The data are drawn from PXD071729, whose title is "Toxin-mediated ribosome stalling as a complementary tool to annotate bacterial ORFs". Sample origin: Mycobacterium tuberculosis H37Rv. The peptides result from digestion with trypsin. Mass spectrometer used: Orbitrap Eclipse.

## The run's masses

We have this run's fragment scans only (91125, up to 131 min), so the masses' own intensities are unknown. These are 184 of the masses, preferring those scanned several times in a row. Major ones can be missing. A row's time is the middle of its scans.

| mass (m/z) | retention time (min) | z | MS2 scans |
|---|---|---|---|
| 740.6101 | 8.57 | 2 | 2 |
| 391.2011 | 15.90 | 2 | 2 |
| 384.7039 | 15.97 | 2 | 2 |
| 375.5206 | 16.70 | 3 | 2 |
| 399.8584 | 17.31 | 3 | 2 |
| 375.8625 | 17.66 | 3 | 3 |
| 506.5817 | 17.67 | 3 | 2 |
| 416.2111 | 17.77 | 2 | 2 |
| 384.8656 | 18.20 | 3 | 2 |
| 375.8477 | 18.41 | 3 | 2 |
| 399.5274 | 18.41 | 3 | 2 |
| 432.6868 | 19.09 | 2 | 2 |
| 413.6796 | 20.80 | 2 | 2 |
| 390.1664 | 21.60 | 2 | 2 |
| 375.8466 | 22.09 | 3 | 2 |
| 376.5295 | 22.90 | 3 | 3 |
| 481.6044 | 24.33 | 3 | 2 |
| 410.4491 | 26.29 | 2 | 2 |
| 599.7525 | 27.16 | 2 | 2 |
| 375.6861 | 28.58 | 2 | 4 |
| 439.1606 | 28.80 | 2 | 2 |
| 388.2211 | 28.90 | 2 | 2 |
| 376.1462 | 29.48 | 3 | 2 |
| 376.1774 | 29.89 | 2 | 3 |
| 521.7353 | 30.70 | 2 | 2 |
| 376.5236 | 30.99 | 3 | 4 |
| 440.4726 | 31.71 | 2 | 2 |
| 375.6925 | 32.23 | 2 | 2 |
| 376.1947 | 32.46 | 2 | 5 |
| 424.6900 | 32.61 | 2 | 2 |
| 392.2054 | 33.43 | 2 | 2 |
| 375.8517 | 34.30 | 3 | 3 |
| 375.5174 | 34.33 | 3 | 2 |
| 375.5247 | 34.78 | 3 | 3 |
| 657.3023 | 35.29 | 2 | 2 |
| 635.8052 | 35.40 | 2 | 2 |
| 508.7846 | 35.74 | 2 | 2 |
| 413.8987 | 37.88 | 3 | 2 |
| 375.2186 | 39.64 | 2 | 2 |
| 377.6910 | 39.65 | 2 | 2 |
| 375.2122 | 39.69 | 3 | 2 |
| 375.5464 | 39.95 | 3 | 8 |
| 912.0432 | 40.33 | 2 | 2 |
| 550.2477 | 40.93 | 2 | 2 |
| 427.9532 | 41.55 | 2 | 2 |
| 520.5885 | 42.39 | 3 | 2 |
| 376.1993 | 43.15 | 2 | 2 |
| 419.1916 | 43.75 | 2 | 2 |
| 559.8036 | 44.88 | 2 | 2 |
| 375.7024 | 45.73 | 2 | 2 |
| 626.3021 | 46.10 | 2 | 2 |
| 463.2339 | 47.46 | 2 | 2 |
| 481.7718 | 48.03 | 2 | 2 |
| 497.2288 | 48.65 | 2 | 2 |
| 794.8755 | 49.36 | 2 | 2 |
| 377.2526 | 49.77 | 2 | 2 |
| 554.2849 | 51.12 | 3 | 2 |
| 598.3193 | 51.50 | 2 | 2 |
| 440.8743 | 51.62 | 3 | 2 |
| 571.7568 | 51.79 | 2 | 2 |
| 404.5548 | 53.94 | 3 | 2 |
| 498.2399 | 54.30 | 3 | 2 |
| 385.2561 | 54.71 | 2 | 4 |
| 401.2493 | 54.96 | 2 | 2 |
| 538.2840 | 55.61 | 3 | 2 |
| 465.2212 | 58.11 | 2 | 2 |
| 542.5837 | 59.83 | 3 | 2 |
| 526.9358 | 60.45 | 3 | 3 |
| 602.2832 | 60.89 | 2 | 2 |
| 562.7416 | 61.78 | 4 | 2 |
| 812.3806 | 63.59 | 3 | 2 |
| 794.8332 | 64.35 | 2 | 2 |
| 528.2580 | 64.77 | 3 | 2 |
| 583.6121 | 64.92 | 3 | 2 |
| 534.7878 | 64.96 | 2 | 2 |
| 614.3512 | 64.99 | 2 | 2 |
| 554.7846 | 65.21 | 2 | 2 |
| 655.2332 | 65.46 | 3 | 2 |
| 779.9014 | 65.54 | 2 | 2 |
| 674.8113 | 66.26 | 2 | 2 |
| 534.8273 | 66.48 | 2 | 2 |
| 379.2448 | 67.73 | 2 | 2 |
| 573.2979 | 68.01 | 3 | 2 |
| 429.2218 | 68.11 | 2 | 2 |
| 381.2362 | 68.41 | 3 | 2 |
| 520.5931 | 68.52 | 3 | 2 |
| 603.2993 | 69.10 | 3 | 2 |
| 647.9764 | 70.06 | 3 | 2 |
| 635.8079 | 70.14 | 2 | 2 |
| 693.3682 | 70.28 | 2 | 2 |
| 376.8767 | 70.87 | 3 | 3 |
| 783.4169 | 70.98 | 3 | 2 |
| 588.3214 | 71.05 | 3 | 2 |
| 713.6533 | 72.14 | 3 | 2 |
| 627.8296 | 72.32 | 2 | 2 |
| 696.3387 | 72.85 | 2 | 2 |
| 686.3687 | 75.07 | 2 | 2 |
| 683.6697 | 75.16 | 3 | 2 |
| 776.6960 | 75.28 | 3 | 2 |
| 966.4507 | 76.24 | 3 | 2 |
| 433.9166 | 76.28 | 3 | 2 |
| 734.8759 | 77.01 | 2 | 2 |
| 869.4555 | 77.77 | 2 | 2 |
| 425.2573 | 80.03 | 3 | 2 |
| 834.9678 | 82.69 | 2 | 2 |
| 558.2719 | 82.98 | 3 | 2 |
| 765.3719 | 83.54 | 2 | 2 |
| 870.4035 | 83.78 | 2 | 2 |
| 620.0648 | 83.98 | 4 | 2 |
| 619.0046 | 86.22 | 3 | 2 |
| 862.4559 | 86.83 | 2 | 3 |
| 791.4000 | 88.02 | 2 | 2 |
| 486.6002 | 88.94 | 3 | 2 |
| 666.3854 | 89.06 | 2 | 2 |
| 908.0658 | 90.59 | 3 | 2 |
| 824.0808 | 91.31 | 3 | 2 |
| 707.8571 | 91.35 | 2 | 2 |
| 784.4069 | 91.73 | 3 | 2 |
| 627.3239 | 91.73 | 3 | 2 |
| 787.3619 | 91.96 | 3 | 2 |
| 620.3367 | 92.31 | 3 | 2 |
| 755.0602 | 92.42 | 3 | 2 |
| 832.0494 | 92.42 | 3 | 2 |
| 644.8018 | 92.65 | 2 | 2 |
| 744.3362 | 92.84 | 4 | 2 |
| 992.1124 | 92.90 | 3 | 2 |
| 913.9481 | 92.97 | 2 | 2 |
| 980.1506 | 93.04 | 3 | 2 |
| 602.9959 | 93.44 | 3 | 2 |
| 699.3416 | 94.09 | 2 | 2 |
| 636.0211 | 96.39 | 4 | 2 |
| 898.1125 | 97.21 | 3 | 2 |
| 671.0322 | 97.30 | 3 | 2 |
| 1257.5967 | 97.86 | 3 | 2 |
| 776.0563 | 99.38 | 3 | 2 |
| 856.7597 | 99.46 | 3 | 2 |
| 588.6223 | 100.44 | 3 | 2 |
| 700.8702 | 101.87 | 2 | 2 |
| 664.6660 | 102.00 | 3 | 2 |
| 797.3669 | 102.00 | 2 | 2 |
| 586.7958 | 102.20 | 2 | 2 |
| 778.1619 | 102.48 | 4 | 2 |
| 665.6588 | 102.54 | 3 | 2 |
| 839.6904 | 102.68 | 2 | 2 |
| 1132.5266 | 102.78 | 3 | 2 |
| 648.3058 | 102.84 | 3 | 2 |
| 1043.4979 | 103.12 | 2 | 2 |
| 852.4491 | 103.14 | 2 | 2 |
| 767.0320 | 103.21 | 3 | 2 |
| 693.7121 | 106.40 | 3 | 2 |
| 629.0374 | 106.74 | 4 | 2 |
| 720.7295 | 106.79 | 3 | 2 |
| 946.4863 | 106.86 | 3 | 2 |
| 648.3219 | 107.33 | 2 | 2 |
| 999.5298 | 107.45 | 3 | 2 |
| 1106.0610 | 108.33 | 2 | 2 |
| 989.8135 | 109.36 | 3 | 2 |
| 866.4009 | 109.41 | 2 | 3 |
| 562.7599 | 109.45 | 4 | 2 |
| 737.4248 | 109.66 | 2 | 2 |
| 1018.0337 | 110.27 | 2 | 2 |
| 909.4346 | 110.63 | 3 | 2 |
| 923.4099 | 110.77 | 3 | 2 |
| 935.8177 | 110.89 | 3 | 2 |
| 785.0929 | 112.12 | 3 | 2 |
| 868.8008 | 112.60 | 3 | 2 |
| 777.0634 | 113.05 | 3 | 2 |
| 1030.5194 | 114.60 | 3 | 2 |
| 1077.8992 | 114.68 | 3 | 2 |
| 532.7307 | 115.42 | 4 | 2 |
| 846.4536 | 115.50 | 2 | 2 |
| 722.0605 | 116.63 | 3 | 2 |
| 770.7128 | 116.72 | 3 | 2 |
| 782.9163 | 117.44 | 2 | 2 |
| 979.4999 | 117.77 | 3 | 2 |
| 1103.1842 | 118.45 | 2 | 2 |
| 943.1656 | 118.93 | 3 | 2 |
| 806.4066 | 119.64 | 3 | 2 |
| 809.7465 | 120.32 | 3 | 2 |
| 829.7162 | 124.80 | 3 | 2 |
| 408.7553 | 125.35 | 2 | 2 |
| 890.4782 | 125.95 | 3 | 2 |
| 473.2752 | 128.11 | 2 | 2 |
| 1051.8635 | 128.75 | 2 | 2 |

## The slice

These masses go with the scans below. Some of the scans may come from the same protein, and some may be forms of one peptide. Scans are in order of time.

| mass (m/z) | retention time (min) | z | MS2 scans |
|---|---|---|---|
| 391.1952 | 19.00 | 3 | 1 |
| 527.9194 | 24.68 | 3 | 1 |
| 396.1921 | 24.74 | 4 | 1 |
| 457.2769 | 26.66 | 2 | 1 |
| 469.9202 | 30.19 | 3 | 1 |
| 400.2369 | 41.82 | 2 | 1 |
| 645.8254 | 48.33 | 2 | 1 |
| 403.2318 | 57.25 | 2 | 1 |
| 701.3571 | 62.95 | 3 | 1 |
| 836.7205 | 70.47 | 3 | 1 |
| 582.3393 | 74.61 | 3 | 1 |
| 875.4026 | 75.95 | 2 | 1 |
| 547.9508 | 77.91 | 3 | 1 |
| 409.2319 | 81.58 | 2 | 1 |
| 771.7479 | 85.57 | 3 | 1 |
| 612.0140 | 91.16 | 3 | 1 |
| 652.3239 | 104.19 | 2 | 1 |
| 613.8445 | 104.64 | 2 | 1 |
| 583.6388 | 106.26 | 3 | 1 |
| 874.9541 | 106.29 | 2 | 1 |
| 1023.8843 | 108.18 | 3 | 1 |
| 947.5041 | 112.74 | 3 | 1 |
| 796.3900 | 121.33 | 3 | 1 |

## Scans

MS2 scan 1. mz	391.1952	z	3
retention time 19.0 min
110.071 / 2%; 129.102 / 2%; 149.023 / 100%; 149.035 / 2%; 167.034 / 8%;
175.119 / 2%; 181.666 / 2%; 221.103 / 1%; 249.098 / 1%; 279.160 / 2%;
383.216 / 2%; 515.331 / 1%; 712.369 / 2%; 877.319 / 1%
Assignment: none found

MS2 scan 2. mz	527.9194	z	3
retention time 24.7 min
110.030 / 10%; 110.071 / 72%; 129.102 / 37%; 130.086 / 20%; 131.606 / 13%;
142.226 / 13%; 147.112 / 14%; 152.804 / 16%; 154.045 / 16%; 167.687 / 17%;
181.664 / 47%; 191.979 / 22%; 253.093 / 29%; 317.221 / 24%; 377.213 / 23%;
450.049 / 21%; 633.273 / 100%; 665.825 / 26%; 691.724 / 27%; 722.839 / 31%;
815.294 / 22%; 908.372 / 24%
Assignment: HDTGYGHRPEDVAK
Match probability: 90%
Source protein: Conserved protein (Rv0443, O53728)
Ion assignments: y1 (147.112), y3 (317.221), y13++ (722.839), b2 (253.093), b11++ (633.273), y1-H2O (129.102), y1-NH3 (130.086), H immonium (110.071)

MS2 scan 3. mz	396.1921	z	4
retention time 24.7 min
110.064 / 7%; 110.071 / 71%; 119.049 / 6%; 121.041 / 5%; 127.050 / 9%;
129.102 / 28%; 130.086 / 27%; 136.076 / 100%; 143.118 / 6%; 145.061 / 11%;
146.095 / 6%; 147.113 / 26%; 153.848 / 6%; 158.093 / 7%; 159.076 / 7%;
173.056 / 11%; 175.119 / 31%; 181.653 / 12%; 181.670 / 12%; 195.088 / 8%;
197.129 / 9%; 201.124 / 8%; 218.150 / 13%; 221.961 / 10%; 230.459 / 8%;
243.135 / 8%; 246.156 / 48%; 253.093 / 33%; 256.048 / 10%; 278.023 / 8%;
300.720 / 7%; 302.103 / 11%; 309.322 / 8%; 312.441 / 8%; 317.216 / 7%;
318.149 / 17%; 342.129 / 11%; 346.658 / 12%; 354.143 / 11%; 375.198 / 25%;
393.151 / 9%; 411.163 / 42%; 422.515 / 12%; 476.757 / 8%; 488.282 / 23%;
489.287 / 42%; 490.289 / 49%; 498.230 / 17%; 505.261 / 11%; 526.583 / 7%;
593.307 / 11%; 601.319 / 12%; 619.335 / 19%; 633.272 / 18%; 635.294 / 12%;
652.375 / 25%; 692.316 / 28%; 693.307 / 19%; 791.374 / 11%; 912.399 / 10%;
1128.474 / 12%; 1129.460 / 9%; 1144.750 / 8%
Same neutral mass as scan 2, at another charge and at about the same time. The peaks in common include that scan's b2, b11++, y1 and y3.
Assignment: HDTGYGHRPEDVAK
Match probability: 90%
Source protein: Conserved protein (Rv0443, O53728)
Ion assignments: y1 (147.113), y2 (218.150), y3 (317.216), b2 (253.093), b2++ (127.050), b3 (354.143), b4 (411.163), b11++ (633.272), b11+++ (422.515), y1-H2O (129.102), y1-NH3 (130.086), y2-NH3 (201.124), b4-H2O (393.151), prec++ (791.374), PED internal (342.129), RPED internal (498.230), H immonium (110.071), Y immonium (136.076)

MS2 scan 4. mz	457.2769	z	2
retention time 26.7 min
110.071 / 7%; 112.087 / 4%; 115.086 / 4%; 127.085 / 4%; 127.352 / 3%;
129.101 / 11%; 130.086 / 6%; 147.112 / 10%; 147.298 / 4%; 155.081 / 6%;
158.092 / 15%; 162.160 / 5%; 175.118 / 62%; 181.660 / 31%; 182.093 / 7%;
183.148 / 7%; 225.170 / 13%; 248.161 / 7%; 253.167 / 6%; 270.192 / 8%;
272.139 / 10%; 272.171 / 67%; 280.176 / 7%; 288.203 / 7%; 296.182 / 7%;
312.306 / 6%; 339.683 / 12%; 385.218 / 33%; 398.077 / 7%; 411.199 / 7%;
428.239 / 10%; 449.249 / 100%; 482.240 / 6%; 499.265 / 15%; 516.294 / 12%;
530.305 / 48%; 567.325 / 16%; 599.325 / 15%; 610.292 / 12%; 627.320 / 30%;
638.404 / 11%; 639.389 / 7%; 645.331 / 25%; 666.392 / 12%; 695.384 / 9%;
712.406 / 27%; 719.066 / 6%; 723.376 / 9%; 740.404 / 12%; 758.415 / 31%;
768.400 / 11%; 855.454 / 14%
Assignment: DRPVVVTK
Match probability: 90%
Source protein: AbiEi antitoxin C-terminal domain-containing protein (Rv2827c, P71625)
Ion assignments: y1 (147.112), y2 (248.161), b2 (272.139), b5 (567.325), b6 (666.392), y1-H2O (129.101), y1-NH3 (130.086), R-NH3 immonium (112.087)
Another precursor seems to contribute: RIDNQLR (2+, m/z 457.76): y1 (175.118), b2 (270.192), y2 (288.203), b3 (385.218), b4 (499.265), y4 (530.305), b5 (627.320), y5 (645.331), b6 (740.404), y6 (758.415)

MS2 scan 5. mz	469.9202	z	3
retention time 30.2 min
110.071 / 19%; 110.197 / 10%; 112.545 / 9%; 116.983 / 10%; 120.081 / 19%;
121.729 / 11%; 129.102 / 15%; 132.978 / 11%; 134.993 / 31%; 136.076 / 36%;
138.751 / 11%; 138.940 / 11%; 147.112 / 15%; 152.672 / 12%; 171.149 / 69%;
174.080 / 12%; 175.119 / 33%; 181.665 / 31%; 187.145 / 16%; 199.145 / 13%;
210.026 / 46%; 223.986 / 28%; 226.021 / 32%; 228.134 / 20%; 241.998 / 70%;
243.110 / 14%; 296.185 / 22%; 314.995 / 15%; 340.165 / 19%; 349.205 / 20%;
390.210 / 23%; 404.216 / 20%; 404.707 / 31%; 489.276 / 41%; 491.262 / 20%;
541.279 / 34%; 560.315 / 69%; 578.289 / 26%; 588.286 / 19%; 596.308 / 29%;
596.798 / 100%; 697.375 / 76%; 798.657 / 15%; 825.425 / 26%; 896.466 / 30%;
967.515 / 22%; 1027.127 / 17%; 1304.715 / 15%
Assignment: VVQNAAQHAVNTR
Match probability: 99%
Source protein: Possible penicillin-binding lipoprotein (Rv2864c, O33346)
Ion assignments: y1 (175.119), y3 (390.210), y4 (489.276), y5 (560.315), y6 (697.375), y7 (825.425), y8 (896.466), y9 (967.515), y10++ (541.279), b2 (199.145), y7-H2O++ (404.216), y7-NH3++ (404.707), y11-H2O++ (596.308), y11-NH3++ (596.798), a2 (171.149), VQ internal (228.134), QN internal (243.110), H immonium (110.071)

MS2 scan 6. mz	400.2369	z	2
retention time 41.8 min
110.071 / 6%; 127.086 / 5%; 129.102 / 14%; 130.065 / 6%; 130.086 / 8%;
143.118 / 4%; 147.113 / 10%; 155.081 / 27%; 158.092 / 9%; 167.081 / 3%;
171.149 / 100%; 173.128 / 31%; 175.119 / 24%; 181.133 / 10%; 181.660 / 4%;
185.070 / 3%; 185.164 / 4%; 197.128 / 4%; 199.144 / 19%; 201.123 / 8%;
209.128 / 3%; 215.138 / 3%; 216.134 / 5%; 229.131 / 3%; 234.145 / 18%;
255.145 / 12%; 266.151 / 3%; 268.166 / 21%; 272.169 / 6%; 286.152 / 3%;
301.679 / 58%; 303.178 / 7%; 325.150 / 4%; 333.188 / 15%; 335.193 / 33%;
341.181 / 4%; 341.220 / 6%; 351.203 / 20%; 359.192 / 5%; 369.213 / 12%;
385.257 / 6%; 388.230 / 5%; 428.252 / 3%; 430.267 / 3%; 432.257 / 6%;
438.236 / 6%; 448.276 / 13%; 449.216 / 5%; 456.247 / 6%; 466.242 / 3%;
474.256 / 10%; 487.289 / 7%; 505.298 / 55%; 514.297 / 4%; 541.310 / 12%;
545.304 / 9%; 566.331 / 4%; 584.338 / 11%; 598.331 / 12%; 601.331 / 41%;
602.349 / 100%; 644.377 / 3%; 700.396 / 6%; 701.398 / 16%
Assignment: VVSELPR
Match probability: 99%
Source protein: Putative lipoprotein LprE (lprE, P9WK49)
Ion assignments: y1 (175.119), y2 (272.169), y3 (385.257), y4 (514.297), y5 (601.331), y6 (700.396), b2 (199.144), y1-NH3 (158.092), y2-NH3 (255.145), b2-H2O (181.133), b3-H2O (268.166), a2 (171.149)
Another precursor seems to contribute: VVPGLTSK (2+, m/z 400.75): y1 (147.113), y2 (234.145), y3 (335.193), y4 (448.276), y5 (505.298), y6 (602.349)

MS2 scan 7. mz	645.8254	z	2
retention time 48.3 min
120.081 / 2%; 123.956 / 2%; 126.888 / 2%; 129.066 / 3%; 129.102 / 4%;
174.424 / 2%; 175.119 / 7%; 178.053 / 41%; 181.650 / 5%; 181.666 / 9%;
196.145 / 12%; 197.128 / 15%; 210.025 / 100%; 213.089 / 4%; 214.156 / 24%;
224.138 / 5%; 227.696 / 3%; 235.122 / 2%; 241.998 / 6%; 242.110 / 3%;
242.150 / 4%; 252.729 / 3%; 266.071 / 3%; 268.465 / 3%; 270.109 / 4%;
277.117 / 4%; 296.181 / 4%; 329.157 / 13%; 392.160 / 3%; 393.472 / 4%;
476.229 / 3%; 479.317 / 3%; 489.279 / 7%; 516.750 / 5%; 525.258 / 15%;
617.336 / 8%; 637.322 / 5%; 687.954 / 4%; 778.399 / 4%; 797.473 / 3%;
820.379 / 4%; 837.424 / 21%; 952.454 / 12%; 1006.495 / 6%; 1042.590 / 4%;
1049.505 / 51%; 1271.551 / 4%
Assignment: QLPDGYQTVNR
Match probability: 99%
Source protein: Uncharacterized ABC transporter permease Rv2563 (Rv2563, P9WG15)
Ion assignments: y1 (175.119), y4 (489.279), y5 (617.336), y7 (837.424), y8 (952.454), y9 (1049.505), y9++ (525.258), b2 (242.150), y9-NH3++ (516.750), b2-H2O (224.138), a2 (214.156), prec-NH3++ (637.322), PDG internal (270.109)

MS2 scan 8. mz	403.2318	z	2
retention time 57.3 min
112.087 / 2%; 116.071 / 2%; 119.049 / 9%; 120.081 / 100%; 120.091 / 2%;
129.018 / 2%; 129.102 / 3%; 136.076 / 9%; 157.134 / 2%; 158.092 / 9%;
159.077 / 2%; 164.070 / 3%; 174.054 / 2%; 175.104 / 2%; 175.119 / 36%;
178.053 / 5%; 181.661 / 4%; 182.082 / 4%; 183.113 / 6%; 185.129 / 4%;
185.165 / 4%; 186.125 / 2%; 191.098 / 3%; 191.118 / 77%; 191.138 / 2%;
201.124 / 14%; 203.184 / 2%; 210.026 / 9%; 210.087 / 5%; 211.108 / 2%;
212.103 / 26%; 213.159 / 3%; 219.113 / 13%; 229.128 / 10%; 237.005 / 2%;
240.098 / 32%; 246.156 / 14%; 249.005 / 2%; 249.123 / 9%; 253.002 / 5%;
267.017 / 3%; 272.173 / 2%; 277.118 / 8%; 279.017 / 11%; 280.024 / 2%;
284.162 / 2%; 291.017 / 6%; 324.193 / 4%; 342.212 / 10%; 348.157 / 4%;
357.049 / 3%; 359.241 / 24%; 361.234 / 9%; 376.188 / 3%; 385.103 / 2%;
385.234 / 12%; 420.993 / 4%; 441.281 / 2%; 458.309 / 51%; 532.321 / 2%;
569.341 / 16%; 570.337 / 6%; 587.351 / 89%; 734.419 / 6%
Assignment: AFEVIAR
Match probability: 99%
Source protein: Conserved protein (Rv2161c, O06216)
Ion assignments: y1 (175.119), y2 (246.156), y3 (359.241), y4 (458.309), y5 (587.351), y6 (734.419), b2 (219.113), b3 (348.157), y1-NH3 (158.092), y2-NH3 (229.128), y3-NH3 (342.212), y4-NH3 (441.281), y5-H2O (569.341), a2 (191.118), IA-CO internal (157.134), IA internal (185.129), VI-CO internal (185.165), VI internal (213.159), FE-CO internal (249.123), FE internal (277.118), FEV internal (376.188), R-NH3 immonium (112.087), F immonium (120.081)

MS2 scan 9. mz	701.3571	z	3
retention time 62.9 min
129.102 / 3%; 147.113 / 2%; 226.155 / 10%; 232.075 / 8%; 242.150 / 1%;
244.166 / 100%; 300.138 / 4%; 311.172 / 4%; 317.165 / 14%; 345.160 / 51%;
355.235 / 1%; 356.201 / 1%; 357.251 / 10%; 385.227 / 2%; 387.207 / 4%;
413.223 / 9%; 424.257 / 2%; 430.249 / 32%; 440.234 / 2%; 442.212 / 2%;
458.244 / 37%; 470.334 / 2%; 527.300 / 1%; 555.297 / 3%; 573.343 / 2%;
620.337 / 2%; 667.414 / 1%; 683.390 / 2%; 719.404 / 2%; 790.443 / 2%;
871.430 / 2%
Assignment: VSDGRAPSTPDEVAVSSTLGR as its M+1 isotope
Match probability: 60%
Source protein: Uncharacterized ABC transporter permease Rv2563 (Rv2563, P9WG15), if the peptide is right
Ion assignments: y6 (620.337), y7 (719.404), y8 (790.443), b9 (871.430), y8-NH3++ (387.207)

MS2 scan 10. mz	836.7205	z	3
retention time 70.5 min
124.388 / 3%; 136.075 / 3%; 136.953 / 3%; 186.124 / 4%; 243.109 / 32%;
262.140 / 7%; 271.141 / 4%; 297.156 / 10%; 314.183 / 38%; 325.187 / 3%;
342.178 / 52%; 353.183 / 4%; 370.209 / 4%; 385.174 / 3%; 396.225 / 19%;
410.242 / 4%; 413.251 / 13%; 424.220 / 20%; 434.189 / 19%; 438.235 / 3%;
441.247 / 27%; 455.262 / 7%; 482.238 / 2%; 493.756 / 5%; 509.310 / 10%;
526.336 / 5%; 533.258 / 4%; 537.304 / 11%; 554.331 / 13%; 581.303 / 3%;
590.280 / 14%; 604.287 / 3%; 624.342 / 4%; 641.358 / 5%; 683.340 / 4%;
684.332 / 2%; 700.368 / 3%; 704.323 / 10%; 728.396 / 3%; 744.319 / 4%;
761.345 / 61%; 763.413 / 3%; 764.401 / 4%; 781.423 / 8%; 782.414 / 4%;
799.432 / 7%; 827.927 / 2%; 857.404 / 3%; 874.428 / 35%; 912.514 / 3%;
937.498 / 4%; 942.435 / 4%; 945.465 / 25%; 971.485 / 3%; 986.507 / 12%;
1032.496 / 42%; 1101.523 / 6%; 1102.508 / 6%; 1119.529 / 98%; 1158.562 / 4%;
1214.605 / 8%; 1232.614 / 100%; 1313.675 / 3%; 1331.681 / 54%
Assignment: DPATAQVC[Carbamidomethyl]VYSSAGDPATLHEYR
Match probability: 90%
Source protein: Conserved protein (Rv2161c, O06216)
Ion assignments: y4 (604.287), y8 (986.507), y8++ (493.756), y9 (1101.523), y10 (1158.562), b4 (385.174), b7 (683.340), b9 (942.435), Y immonium (136.075)
Another precursor seems to contribute: AGNVVLSSAIGNGVGDDK (2+, m/z 836.93): b3 (243.109), y2 (262.140), b4 (342.178), y4 (434.189), b5 (441.247), y5 (533.258), b6 (554.331), y6 (590.280), y7 (704.323), b8 (728.396), y8 (761.345), b9 (799.432), y9 (874.428), b10 (912.514), y10 (945.465), y11 (1032.496), y12 (1119.529), y13 (1232.614), y14 (1331.681)

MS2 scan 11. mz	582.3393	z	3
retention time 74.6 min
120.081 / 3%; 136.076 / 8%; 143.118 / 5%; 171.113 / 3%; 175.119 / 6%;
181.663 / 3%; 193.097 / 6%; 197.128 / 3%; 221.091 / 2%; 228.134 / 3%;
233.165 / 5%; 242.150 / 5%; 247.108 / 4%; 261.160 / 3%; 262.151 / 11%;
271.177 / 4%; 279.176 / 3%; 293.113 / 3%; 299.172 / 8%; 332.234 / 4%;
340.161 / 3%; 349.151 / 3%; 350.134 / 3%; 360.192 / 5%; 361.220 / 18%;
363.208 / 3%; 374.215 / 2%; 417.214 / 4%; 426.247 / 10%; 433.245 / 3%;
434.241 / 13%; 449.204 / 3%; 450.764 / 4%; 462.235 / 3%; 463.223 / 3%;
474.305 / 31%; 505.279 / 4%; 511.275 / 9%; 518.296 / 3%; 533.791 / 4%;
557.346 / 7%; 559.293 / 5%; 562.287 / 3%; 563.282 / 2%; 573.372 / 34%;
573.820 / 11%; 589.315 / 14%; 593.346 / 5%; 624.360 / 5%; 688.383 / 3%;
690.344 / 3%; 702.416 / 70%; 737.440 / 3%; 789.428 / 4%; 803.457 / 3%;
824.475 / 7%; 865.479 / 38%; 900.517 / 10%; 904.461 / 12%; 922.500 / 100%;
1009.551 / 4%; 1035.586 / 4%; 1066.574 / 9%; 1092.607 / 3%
Assignment: unassigned

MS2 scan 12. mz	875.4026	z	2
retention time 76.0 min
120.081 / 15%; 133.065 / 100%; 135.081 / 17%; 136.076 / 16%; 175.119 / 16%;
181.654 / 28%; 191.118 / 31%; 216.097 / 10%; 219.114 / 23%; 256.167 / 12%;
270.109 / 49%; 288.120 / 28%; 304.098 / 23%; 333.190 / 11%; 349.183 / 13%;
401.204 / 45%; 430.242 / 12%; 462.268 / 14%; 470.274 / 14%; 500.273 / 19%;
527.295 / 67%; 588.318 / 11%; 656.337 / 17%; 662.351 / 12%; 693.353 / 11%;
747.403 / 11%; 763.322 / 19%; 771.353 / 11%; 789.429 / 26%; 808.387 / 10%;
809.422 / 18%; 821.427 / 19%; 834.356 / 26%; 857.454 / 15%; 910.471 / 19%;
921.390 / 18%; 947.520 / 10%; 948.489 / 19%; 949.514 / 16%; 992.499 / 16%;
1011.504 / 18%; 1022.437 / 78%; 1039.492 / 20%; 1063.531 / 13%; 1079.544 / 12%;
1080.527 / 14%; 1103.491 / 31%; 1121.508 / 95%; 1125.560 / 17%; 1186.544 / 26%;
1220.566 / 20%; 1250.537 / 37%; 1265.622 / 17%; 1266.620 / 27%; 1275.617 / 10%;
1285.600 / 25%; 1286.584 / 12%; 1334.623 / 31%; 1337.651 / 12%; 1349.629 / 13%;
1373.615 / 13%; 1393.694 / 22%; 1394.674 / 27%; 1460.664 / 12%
Assignment: AFASSC[Carbamidomethyl]NTTFAELSSR as its M+1 isotope
Match probability: 99%
Source protein: Possible penicillin-binding lipoprotein (Rv2864c, O33346)
Ion assignments: y1 (175.119), y3 (349.183), y4 (462.268), y6 (662.351), y7 (809.422), y8 (910.471), y9 (1011.504), y10 (1125.560), y11 (1285.600), b2 (219.114), a2 (191.118), F immonium (120.081)
Another precursor seems to contribute: DTALVFGQM[Oxidation]DEPPGTR (2+, m/z 875.41): b3 (288.120), y3 (333.190), b4 (401.204), y4 (430.242), b5 (500.273), y5 (527.295), y6 (656.337), y10 (1103.491), y12 (1349.629)

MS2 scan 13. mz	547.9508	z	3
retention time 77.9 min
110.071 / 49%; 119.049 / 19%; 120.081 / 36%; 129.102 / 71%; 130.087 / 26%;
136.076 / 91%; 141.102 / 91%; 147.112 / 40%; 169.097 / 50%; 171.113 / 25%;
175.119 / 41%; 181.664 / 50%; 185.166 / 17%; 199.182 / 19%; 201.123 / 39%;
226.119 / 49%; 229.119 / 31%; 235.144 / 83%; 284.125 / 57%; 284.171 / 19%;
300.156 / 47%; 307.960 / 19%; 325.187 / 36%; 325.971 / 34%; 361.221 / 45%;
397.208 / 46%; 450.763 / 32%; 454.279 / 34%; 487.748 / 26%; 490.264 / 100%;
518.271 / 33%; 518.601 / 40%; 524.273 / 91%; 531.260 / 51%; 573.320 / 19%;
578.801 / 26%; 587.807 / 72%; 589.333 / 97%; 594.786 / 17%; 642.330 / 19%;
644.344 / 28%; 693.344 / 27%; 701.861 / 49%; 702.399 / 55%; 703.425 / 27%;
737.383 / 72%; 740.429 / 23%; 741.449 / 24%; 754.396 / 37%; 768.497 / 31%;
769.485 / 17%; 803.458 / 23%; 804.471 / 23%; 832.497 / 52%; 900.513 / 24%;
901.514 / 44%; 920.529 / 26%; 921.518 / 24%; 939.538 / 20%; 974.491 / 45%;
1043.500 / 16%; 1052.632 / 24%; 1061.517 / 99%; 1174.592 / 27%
Assignment: APADLLSGYYHAVHK
Match probability: 99%
Source protein: Conserved protein (Rv0443, O53728)
Ion assignments: y1 (147.112), y2 (284.171), y4 (454.279), y6 (754.396), y8 (974.491), y8++ (487.748), y9 (1061.517), y9++ (531.260), y10 (1174.592), y10++ (587.807), y11++ (644.344), y12++ (701.861), y13++ (737.383), y14+++ (524.273), b2 (169.097), b11++ (594.786), y1-H2O (129.102), y1-NH3 (130.087), y9-H2O (1043.500), y10-H2O++ (578.801), y12-NH3++ (693.344), a2 (141.102), PAD internal (284.125), ADL internal (300.156), PADL internal (397.208), H immonium (110.071), Y immonium (136.076)
Another precursor seems to contribute: KVPQVSTPTLVEVSR (3+, m/z 547.32): y1 (175.119), y3 (361.221), y4 (490.264), y5 (589.333), b7 (740.429), y7 (803.458), y8 (900.513)

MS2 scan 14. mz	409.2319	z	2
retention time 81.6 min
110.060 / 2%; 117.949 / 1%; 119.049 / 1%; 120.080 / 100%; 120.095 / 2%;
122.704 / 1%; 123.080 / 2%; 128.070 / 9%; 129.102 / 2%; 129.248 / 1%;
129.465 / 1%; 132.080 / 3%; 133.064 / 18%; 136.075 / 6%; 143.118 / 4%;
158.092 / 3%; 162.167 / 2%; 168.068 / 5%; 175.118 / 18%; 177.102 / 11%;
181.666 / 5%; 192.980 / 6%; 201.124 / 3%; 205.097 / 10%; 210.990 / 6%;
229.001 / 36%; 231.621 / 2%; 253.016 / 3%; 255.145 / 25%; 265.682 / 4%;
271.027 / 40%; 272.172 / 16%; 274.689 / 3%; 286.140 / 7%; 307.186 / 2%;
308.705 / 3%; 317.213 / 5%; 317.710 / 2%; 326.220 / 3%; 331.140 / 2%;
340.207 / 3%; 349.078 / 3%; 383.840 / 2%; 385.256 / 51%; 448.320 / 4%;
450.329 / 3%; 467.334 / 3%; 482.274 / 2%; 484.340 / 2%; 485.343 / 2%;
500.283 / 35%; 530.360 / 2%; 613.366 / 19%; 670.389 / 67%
Assignment: FGLDLPR
Match probability: 99%
Source protein: Conserved protein (Rv0443, O53728)
Ion assignments: y1 (175.118), y2 (272.172), y3 (385.256), y4 (500.283), y5 (613.366), y5++ (307.186), y6 (670.389), b2 (205.097), y1-NH3 (158.092), y2-NH3 (255.145), y4-H2O (482.274), a2 (177.102), GLD internal (286.140), F immonium (120.080)

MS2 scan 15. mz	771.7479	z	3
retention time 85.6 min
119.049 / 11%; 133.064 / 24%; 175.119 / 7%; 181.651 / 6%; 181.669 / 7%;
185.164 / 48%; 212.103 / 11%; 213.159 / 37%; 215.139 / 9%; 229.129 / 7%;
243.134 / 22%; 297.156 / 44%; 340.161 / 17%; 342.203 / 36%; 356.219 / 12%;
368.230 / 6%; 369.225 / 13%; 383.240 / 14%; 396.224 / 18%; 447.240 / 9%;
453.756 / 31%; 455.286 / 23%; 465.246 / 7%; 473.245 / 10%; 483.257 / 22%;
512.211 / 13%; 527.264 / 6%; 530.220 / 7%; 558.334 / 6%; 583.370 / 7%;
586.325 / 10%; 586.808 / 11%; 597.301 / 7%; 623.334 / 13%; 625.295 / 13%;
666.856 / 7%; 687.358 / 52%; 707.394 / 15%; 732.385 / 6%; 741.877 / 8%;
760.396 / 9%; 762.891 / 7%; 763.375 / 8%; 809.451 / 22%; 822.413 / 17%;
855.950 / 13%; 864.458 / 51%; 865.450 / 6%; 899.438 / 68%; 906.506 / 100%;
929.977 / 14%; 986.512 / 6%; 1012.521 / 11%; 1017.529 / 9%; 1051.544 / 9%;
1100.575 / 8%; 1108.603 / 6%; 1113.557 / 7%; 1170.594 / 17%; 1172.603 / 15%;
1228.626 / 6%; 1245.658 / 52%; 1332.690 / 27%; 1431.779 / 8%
Assignment: VLELMPAQVSPNQPPETVHVK
Match probability: 99%
Source protein: Uncharacterized ABC transporter ATP-binding protein Rv2564 (Rv2564, P9WQI5)
Ion assignments: y3 (383.240), y7 (809.451), y8 (906.506), y8++ (453.756), y11 (1245.658), y11++ (623.334), y12 (1332.690), y16++ (864.458), y17++ (929.977), y18++ (986.512), b2 (213.159), b3 (342.203), b4 (455.286), b5 (586.325), y7-H2O++ (396.224), y9-NH3 (1017.529), y11-NH3 (1228.626), y16-NH3++ (855.950), b8-NH3 (865.450), b10-NH3 (1051.544), a2 (185.164), a5 (558.334), PN internal (212.103), LE-CO internal (215.139), LE internal (243.134), PAQ internal (297.156), PNQ internal (340.161), LEL internal (356.219), PAQVS internal (483.257)
Another precursor seems to contribute: DGAGAGTIPDPFGGPGR (2+, m/z 771.37): y1 (175.119), b7 (530.220), y7 (687.358), y9 (899.438), y10 (1012.521), y12 (1170.594)

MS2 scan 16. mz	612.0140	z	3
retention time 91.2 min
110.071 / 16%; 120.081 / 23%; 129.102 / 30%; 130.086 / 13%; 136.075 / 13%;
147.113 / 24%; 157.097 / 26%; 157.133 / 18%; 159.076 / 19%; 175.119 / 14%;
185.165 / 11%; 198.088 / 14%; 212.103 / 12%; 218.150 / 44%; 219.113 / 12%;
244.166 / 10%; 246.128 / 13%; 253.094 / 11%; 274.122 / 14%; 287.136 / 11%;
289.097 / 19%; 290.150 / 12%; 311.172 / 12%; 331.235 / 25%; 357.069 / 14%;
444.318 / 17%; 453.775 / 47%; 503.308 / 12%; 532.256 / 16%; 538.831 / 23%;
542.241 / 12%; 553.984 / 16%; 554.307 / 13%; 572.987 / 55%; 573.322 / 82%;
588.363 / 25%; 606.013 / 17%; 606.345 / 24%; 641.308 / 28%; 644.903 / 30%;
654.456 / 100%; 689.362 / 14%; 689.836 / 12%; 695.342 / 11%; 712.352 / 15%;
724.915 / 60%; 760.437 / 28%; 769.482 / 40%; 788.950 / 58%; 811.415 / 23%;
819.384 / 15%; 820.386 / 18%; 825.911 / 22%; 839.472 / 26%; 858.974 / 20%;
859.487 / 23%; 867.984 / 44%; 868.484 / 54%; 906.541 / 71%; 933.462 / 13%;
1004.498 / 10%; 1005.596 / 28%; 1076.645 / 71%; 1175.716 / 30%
Assignment: VGTGAC[Carbamidomethyl]LVAVHDPILLAK
Match probability: 99%
Source protein: Conserved protein (Rv2161c, O06216)
Ion assignments: y1 (147.113), y2 (218.150), y3 (331.235), y4 (444.318), y6 (654.456), y7 (769.482), y8 (906.541), y8++ (453.775), y9++ (503.308), y10 (1076.645), y10++ (538.831), y11 (1175.716), y11++ (588.363), y12++ (644.903), y13++ (724.915), y14++ (760.437), y15++ (788.950), y16++ (839.472), y17++ (867.984), b2 (157.097), y1-NH3 (130.086), y17-H2O++ (858.974), b7-H2O (641.308), b9-H2O (811.415), a2 (129.102), prec-H2O+++ (606.013), prec-NH3+++ (606.345), GT internal (159.076), C[Carbamidomethyl]L-CO internal (246.128), HD internal (253.094), C[Carbamidomethyl]L internal (274.122), GTGA internal (287.136), GAC[Carbamidomethyl] internal (289.097), H immonium (110.071), y17++ 13C (868.484)

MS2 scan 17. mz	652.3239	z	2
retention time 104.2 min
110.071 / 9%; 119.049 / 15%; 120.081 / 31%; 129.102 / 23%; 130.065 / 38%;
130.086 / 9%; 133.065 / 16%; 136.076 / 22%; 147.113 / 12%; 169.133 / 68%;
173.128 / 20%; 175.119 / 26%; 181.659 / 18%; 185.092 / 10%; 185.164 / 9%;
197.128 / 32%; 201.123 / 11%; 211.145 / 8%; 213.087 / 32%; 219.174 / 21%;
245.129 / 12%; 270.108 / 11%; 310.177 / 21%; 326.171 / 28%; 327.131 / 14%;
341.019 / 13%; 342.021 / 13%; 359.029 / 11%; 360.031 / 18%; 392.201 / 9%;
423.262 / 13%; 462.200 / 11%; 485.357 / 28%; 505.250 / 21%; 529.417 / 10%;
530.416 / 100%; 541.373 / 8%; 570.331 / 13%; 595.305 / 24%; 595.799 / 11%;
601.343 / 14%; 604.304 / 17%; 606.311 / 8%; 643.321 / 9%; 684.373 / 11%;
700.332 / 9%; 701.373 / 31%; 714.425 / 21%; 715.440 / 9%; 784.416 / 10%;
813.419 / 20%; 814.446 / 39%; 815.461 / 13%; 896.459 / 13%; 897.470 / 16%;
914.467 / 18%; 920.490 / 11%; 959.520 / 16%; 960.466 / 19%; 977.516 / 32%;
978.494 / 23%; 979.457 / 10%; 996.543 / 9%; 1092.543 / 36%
Assignment: GGPDYLMFLYK
Match probability: 99%
Source protein: Putative cytochrome P450 136 (cyp136, P9WPM7)
Ion assignments: y1 (147.113), y2 (310.177), y3 (423.262), y4 (570.331), y5 (701.373), y6 (814.446), y7 (977.516), y8 (1092.543), y9++ (595.305), b4 (327.131), y1-H2O (129.102), y1-NH3 (130.086), prec-H2O++ (643.321), GPD internal (270.108), LMF internal (392.201), F immonium (120.081), Y immonium (136.076)

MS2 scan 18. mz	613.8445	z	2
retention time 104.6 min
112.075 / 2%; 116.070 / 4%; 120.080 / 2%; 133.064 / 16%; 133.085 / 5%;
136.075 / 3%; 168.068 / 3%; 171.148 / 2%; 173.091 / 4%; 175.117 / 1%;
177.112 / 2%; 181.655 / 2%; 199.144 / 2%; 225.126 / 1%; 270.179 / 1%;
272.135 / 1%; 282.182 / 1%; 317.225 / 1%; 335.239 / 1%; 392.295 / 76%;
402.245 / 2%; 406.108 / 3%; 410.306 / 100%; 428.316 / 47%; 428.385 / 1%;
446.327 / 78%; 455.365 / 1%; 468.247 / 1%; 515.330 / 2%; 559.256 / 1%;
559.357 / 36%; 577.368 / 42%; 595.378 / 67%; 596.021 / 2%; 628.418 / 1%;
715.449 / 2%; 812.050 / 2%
Assignment: VVAIDPALAFGGP
Match probability: 90%
Source protein: Uncharacterized ABC transporter permease Rv2563 (Rv2563, P9WG15)
Ion assignments: y1 (116.070), y2 (173.091), b2 (199.144), b3 (270.179), a2 (171.148), F immonium (120.080)

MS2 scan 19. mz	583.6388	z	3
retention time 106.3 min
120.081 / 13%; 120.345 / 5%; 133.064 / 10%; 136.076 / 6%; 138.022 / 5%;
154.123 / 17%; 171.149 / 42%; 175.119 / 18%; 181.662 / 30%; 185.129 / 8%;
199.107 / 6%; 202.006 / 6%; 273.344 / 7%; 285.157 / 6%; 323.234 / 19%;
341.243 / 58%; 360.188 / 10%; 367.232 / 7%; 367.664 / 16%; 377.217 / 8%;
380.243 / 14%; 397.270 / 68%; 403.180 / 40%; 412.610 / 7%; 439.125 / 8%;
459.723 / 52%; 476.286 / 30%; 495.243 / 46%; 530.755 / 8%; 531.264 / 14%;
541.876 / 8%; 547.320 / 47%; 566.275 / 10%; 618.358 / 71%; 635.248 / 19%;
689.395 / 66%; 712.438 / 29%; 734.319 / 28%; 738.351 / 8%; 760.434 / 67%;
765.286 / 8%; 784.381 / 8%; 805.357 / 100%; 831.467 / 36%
Assignment: C[Carbamidomethyl]YDPVVALAAAAAVTTR
Match probability: 99%
Source protein: Conserved protein (Rv2161c, O06216)
Ion assignments: y1 (175.119), y3 (377.217), y4 (476.286), y5 (547.320), y6 (618.358), y7 (689.395), y8 (760.434), y9 (831.467), b3 (439.125), b5 (635.248), b6 (734.319), b7 (805.357), y3-NH3 (360.188), AL internal (185.129), AAAA internal (285.157), PVVA internal (367.232), Y immonium (136.076)

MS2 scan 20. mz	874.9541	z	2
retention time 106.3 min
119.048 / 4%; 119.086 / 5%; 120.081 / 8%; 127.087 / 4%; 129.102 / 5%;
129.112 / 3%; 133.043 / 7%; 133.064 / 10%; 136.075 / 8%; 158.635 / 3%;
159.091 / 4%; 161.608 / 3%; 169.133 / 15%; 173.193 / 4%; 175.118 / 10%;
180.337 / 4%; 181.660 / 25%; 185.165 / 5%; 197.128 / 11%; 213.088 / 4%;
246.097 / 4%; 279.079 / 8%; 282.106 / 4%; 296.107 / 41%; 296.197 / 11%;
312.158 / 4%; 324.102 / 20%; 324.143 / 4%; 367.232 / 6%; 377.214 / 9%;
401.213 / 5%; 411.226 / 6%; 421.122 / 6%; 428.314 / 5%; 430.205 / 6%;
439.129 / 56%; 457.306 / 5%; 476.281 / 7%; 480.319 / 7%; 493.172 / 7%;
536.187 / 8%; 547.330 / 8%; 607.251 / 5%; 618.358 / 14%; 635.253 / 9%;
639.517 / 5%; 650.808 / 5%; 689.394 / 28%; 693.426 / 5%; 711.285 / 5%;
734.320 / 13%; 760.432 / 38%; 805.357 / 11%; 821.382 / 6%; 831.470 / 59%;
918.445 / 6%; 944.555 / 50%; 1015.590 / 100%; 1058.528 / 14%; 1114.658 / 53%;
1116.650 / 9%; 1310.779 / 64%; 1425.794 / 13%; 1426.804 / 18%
Same neutral mass as scan 19, at another charge and at about the same time. The peaks in common include scan 19's b7, y1, y3, y4, y6, y7, y8 and y9.
Assignment: C[Carbamidomethyl]YDPVVALAAAAAVTTR
Match probability: 99%
Source protein: Conserved protein (Rv2161c, O06216)
Ion assignments: y1 (175.118), y3 (377.214), y4 (476.281), y6 (618.358), y7 (689.394), y8 (760.432), y9 (831.470), y10 (944.555), y11 (1015.590), y12 (1114.658), y14 (1310.779), y15 (1425.794), b2 (324.102), b3 (439.129), b4 (536.187), b5 (635.253), b6 (734.320), b7 (805.357), b8 (918.445), b3-H2O (421.122), a1 (133.043), a2 (296.107), a5 (607.251), PV-CO internal (169.133), PV internal (197.128), DP internal (213.088), PVV internal (296.197), DPV internal (312.158), PVVA internal (367.232), DPVV internal (411.226), PVVAL internal (480.319), R immonium (129.112), Y immonium (136.075), y15 13C (1426.804)

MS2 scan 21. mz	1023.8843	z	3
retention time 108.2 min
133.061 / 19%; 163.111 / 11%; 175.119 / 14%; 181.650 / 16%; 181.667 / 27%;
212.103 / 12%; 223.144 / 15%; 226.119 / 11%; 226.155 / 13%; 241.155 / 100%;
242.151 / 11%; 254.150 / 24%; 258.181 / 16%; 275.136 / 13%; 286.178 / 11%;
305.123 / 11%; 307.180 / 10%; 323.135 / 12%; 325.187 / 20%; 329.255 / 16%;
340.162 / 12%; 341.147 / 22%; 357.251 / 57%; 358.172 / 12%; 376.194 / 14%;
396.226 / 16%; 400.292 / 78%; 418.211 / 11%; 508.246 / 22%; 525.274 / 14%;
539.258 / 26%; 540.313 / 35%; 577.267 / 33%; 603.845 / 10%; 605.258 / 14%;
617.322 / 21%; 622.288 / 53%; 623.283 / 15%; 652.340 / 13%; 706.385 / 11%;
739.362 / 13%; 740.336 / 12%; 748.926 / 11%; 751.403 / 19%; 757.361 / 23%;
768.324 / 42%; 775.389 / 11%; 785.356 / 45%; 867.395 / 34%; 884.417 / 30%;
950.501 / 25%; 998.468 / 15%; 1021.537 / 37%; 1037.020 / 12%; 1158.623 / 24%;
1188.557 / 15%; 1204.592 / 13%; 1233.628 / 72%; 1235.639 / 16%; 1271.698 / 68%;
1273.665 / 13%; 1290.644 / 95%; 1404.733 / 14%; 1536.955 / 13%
Assignment: TKGPVVFGDSAVLPGVAALGPDAAQVIYSNR
Match probability: 90%
Source protein: Putative cytochrome P450 136 (cyp136, P9WPM7)
Ion assignments: y1 (175.119), y3 (376.194), y4 (539.258), y5 (652.340), y6 (751.403), y8 (950.501), y9 (1021.537), y11 (1233.628), y11++ (617.322), y12 (1290.644), b5++ (242.151), b12 (1158.623), b13 (1271.698), y25-H2O++ (1235.639), GPV internal (254.150), PGVA internal (325.187), GPDA internal (341.147), PGVAA internal (396.226)

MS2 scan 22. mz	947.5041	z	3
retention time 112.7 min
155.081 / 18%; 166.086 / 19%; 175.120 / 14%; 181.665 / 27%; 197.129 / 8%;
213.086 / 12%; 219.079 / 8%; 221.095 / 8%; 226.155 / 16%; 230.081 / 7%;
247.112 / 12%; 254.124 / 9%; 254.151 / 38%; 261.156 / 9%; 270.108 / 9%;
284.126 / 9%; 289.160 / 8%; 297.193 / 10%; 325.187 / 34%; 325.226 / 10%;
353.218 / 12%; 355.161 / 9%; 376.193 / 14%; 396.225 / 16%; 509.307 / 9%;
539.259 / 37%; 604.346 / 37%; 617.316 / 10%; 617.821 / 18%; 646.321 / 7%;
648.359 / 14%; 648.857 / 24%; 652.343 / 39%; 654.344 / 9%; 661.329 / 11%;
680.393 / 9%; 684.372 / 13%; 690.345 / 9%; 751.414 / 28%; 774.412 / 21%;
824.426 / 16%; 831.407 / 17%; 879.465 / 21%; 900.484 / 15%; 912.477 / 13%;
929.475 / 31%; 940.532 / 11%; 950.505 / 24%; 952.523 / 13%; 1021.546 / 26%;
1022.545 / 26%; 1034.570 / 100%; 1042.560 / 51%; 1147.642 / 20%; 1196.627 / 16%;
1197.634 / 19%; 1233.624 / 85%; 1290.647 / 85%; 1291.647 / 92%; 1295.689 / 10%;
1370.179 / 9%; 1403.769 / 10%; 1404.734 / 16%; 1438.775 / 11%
Relative to scan 21, the neutral mass is about 229.14 Da lighter. The peaks in common include scan 21's y4, y5, y6, y8, y9, y11, y11++ and y12. Shifted by that mass: scan 21's b12 to 929.475 (b10 here), b13 to 1042.560 (b11 here).
Assignment: GPVVFGDSAVLPGVAALGPDAAQVIYSNR
Match probability: 99%
Source protein: Putative cytochrome P450 136 (cyp136, P9WPM7)
Ion assignments: y1 (175.120), y2 (289.160), y3 (376.193), y4 (539.259), y5 (652.343), y6 (751.414), y7 (879.465), y8 (950.505), y9 (1021.546), y11 (1233.624), y11++ (617.316), y12 (1290.647), b2 (155.081), b3 (254.151), b4 (353.218), b10 (929.475), b11 (1042.560), b13 (1196.627), b14 (1295.689), a3 (226.155), a4 (325.226), PV internal (197.129), PD internal (213.086), GPD internal (270.108), PDA internal (284.126), PGVA internal (325.187), PDAA internal (355.161), PGVAA internal (396.225), PGVAAL internal (509.307), y9 13C (1022.545), b13 13C (1197.634), y12 13C (1291.647)

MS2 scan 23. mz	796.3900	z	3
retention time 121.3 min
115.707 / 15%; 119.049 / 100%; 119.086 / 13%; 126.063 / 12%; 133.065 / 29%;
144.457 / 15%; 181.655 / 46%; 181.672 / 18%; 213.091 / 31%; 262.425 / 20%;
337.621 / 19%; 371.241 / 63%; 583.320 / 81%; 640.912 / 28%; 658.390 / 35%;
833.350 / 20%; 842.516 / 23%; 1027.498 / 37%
Assignment: none found

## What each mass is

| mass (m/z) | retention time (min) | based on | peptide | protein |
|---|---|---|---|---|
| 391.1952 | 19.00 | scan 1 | no label | - |
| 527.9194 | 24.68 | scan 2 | HDTGYGHRPEDVAK | Conserved protein (O53728) |
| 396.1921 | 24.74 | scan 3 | HDTGYGHRPEDVAK | Conserved protein (O53728) |
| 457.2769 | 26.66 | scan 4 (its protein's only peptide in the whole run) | DRPVVVTK | AbiEi antitoxin C-terminal domain-containing protein (P71625) (rests on one peptide) |
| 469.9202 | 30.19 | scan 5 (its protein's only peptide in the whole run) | VVQNAAQHAVNTR | Possible penicillin-binding lipoprotein (O33346) (rests on one peptide) |
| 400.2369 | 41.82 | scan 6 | VVSELPR | lprE |
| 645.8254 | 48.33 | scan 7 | QLPDGYQTVNR | Rv2563 |
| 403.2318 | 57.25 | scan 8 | AFEVIAR | Conserved protein (O06216) |
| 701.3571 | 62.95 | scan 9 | VSDGRAPSTPDEVAVSSTLGR as its M+1 isotope (uncertain) | Rv2563, if the peptide is right |
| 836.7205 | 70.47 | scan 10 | DPATAQVC[Carbamidomethyl]VYSSAGDPATLHEYR | Conserved protein (O06216) |
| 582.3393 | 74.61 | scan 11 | no label | - |
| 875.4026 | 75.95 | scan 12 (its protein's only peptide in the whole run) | AFASSC[Carbamidomethyl]NTTFAELSSR as its M+1 isotope | Possible penicillin-binding lipoprotein (O33346) (rests on one peptide) |
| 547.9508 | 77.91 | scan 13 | APADLLSGYYHAVHK | Conserved protein (O53728) |
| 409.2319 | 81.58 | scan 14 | FGLDLPR | Conserved protein (O53728) |
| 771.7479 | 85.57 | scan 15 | VLELMPAQVSPNQPPETVHVK | Rv2564 |
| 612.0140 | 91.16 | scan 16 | VGTGAC[Carbamidomethyl]LVAVHDPILLAK | Conserved protein (O06216) |
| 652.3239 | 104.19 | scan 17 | GGPDYLMFLYK | cyp136 |
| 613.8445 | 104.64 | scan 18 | VVAIDPALAFGGP | Rv2563 |
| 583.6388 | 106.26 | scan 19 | C[Carbamidomethyl]YDPVVALAAAAAVTTR | Conserved protein (O06216) |
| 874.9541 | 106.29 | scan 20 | C[Carbamidomethyl]YDPVVALAAAAAVTTR | Conserved protein (O06216) |
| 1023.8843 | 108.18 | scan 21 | TKGPVVFGDSAVLPGVAALGPDAAQVIYSNR | cyp136 |
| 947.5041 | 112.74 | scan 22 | GPVVFGDSAVLPGVAALGPDAAQVIYSNR | cyp136 |
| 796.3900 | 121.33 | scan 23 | no label | - |

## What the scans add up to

- Scans 2, 3, 13 and 14: 3 peptides of Conserved protein (Rv0443, O53728). These scans cover residues 80-100 and 103-117 of its 171 residues.
- Scans 5 and 12: 2 peptides of Possible penicillin-binding lipoprotein (Rv2864c, O33346). These scans cover residues 309-321 and 413-428 of its 603 residues.
- Scans 7 and 18: 2 peptides of Uncharacterized ABC transporter permease Rv2563 (Rv2563, P9WG15). These scans cover residues 203-213 and 337-349 of its 349 residues. Scan 9 may belong here too.
- Scans 8, 10, 16, 19 and 20: 4 peptides of Conserved protein (Rv2161c, O06216). These scans cover residues 59-75, 78-95, 185-191 and 222-244 of its 288 residues.
- Scans 17, 21 and 22: 3 peptides of Putative cytochrome P450 136 (cyp136, P9WPM7). These scans cover residues 75-116 of its 492 residues.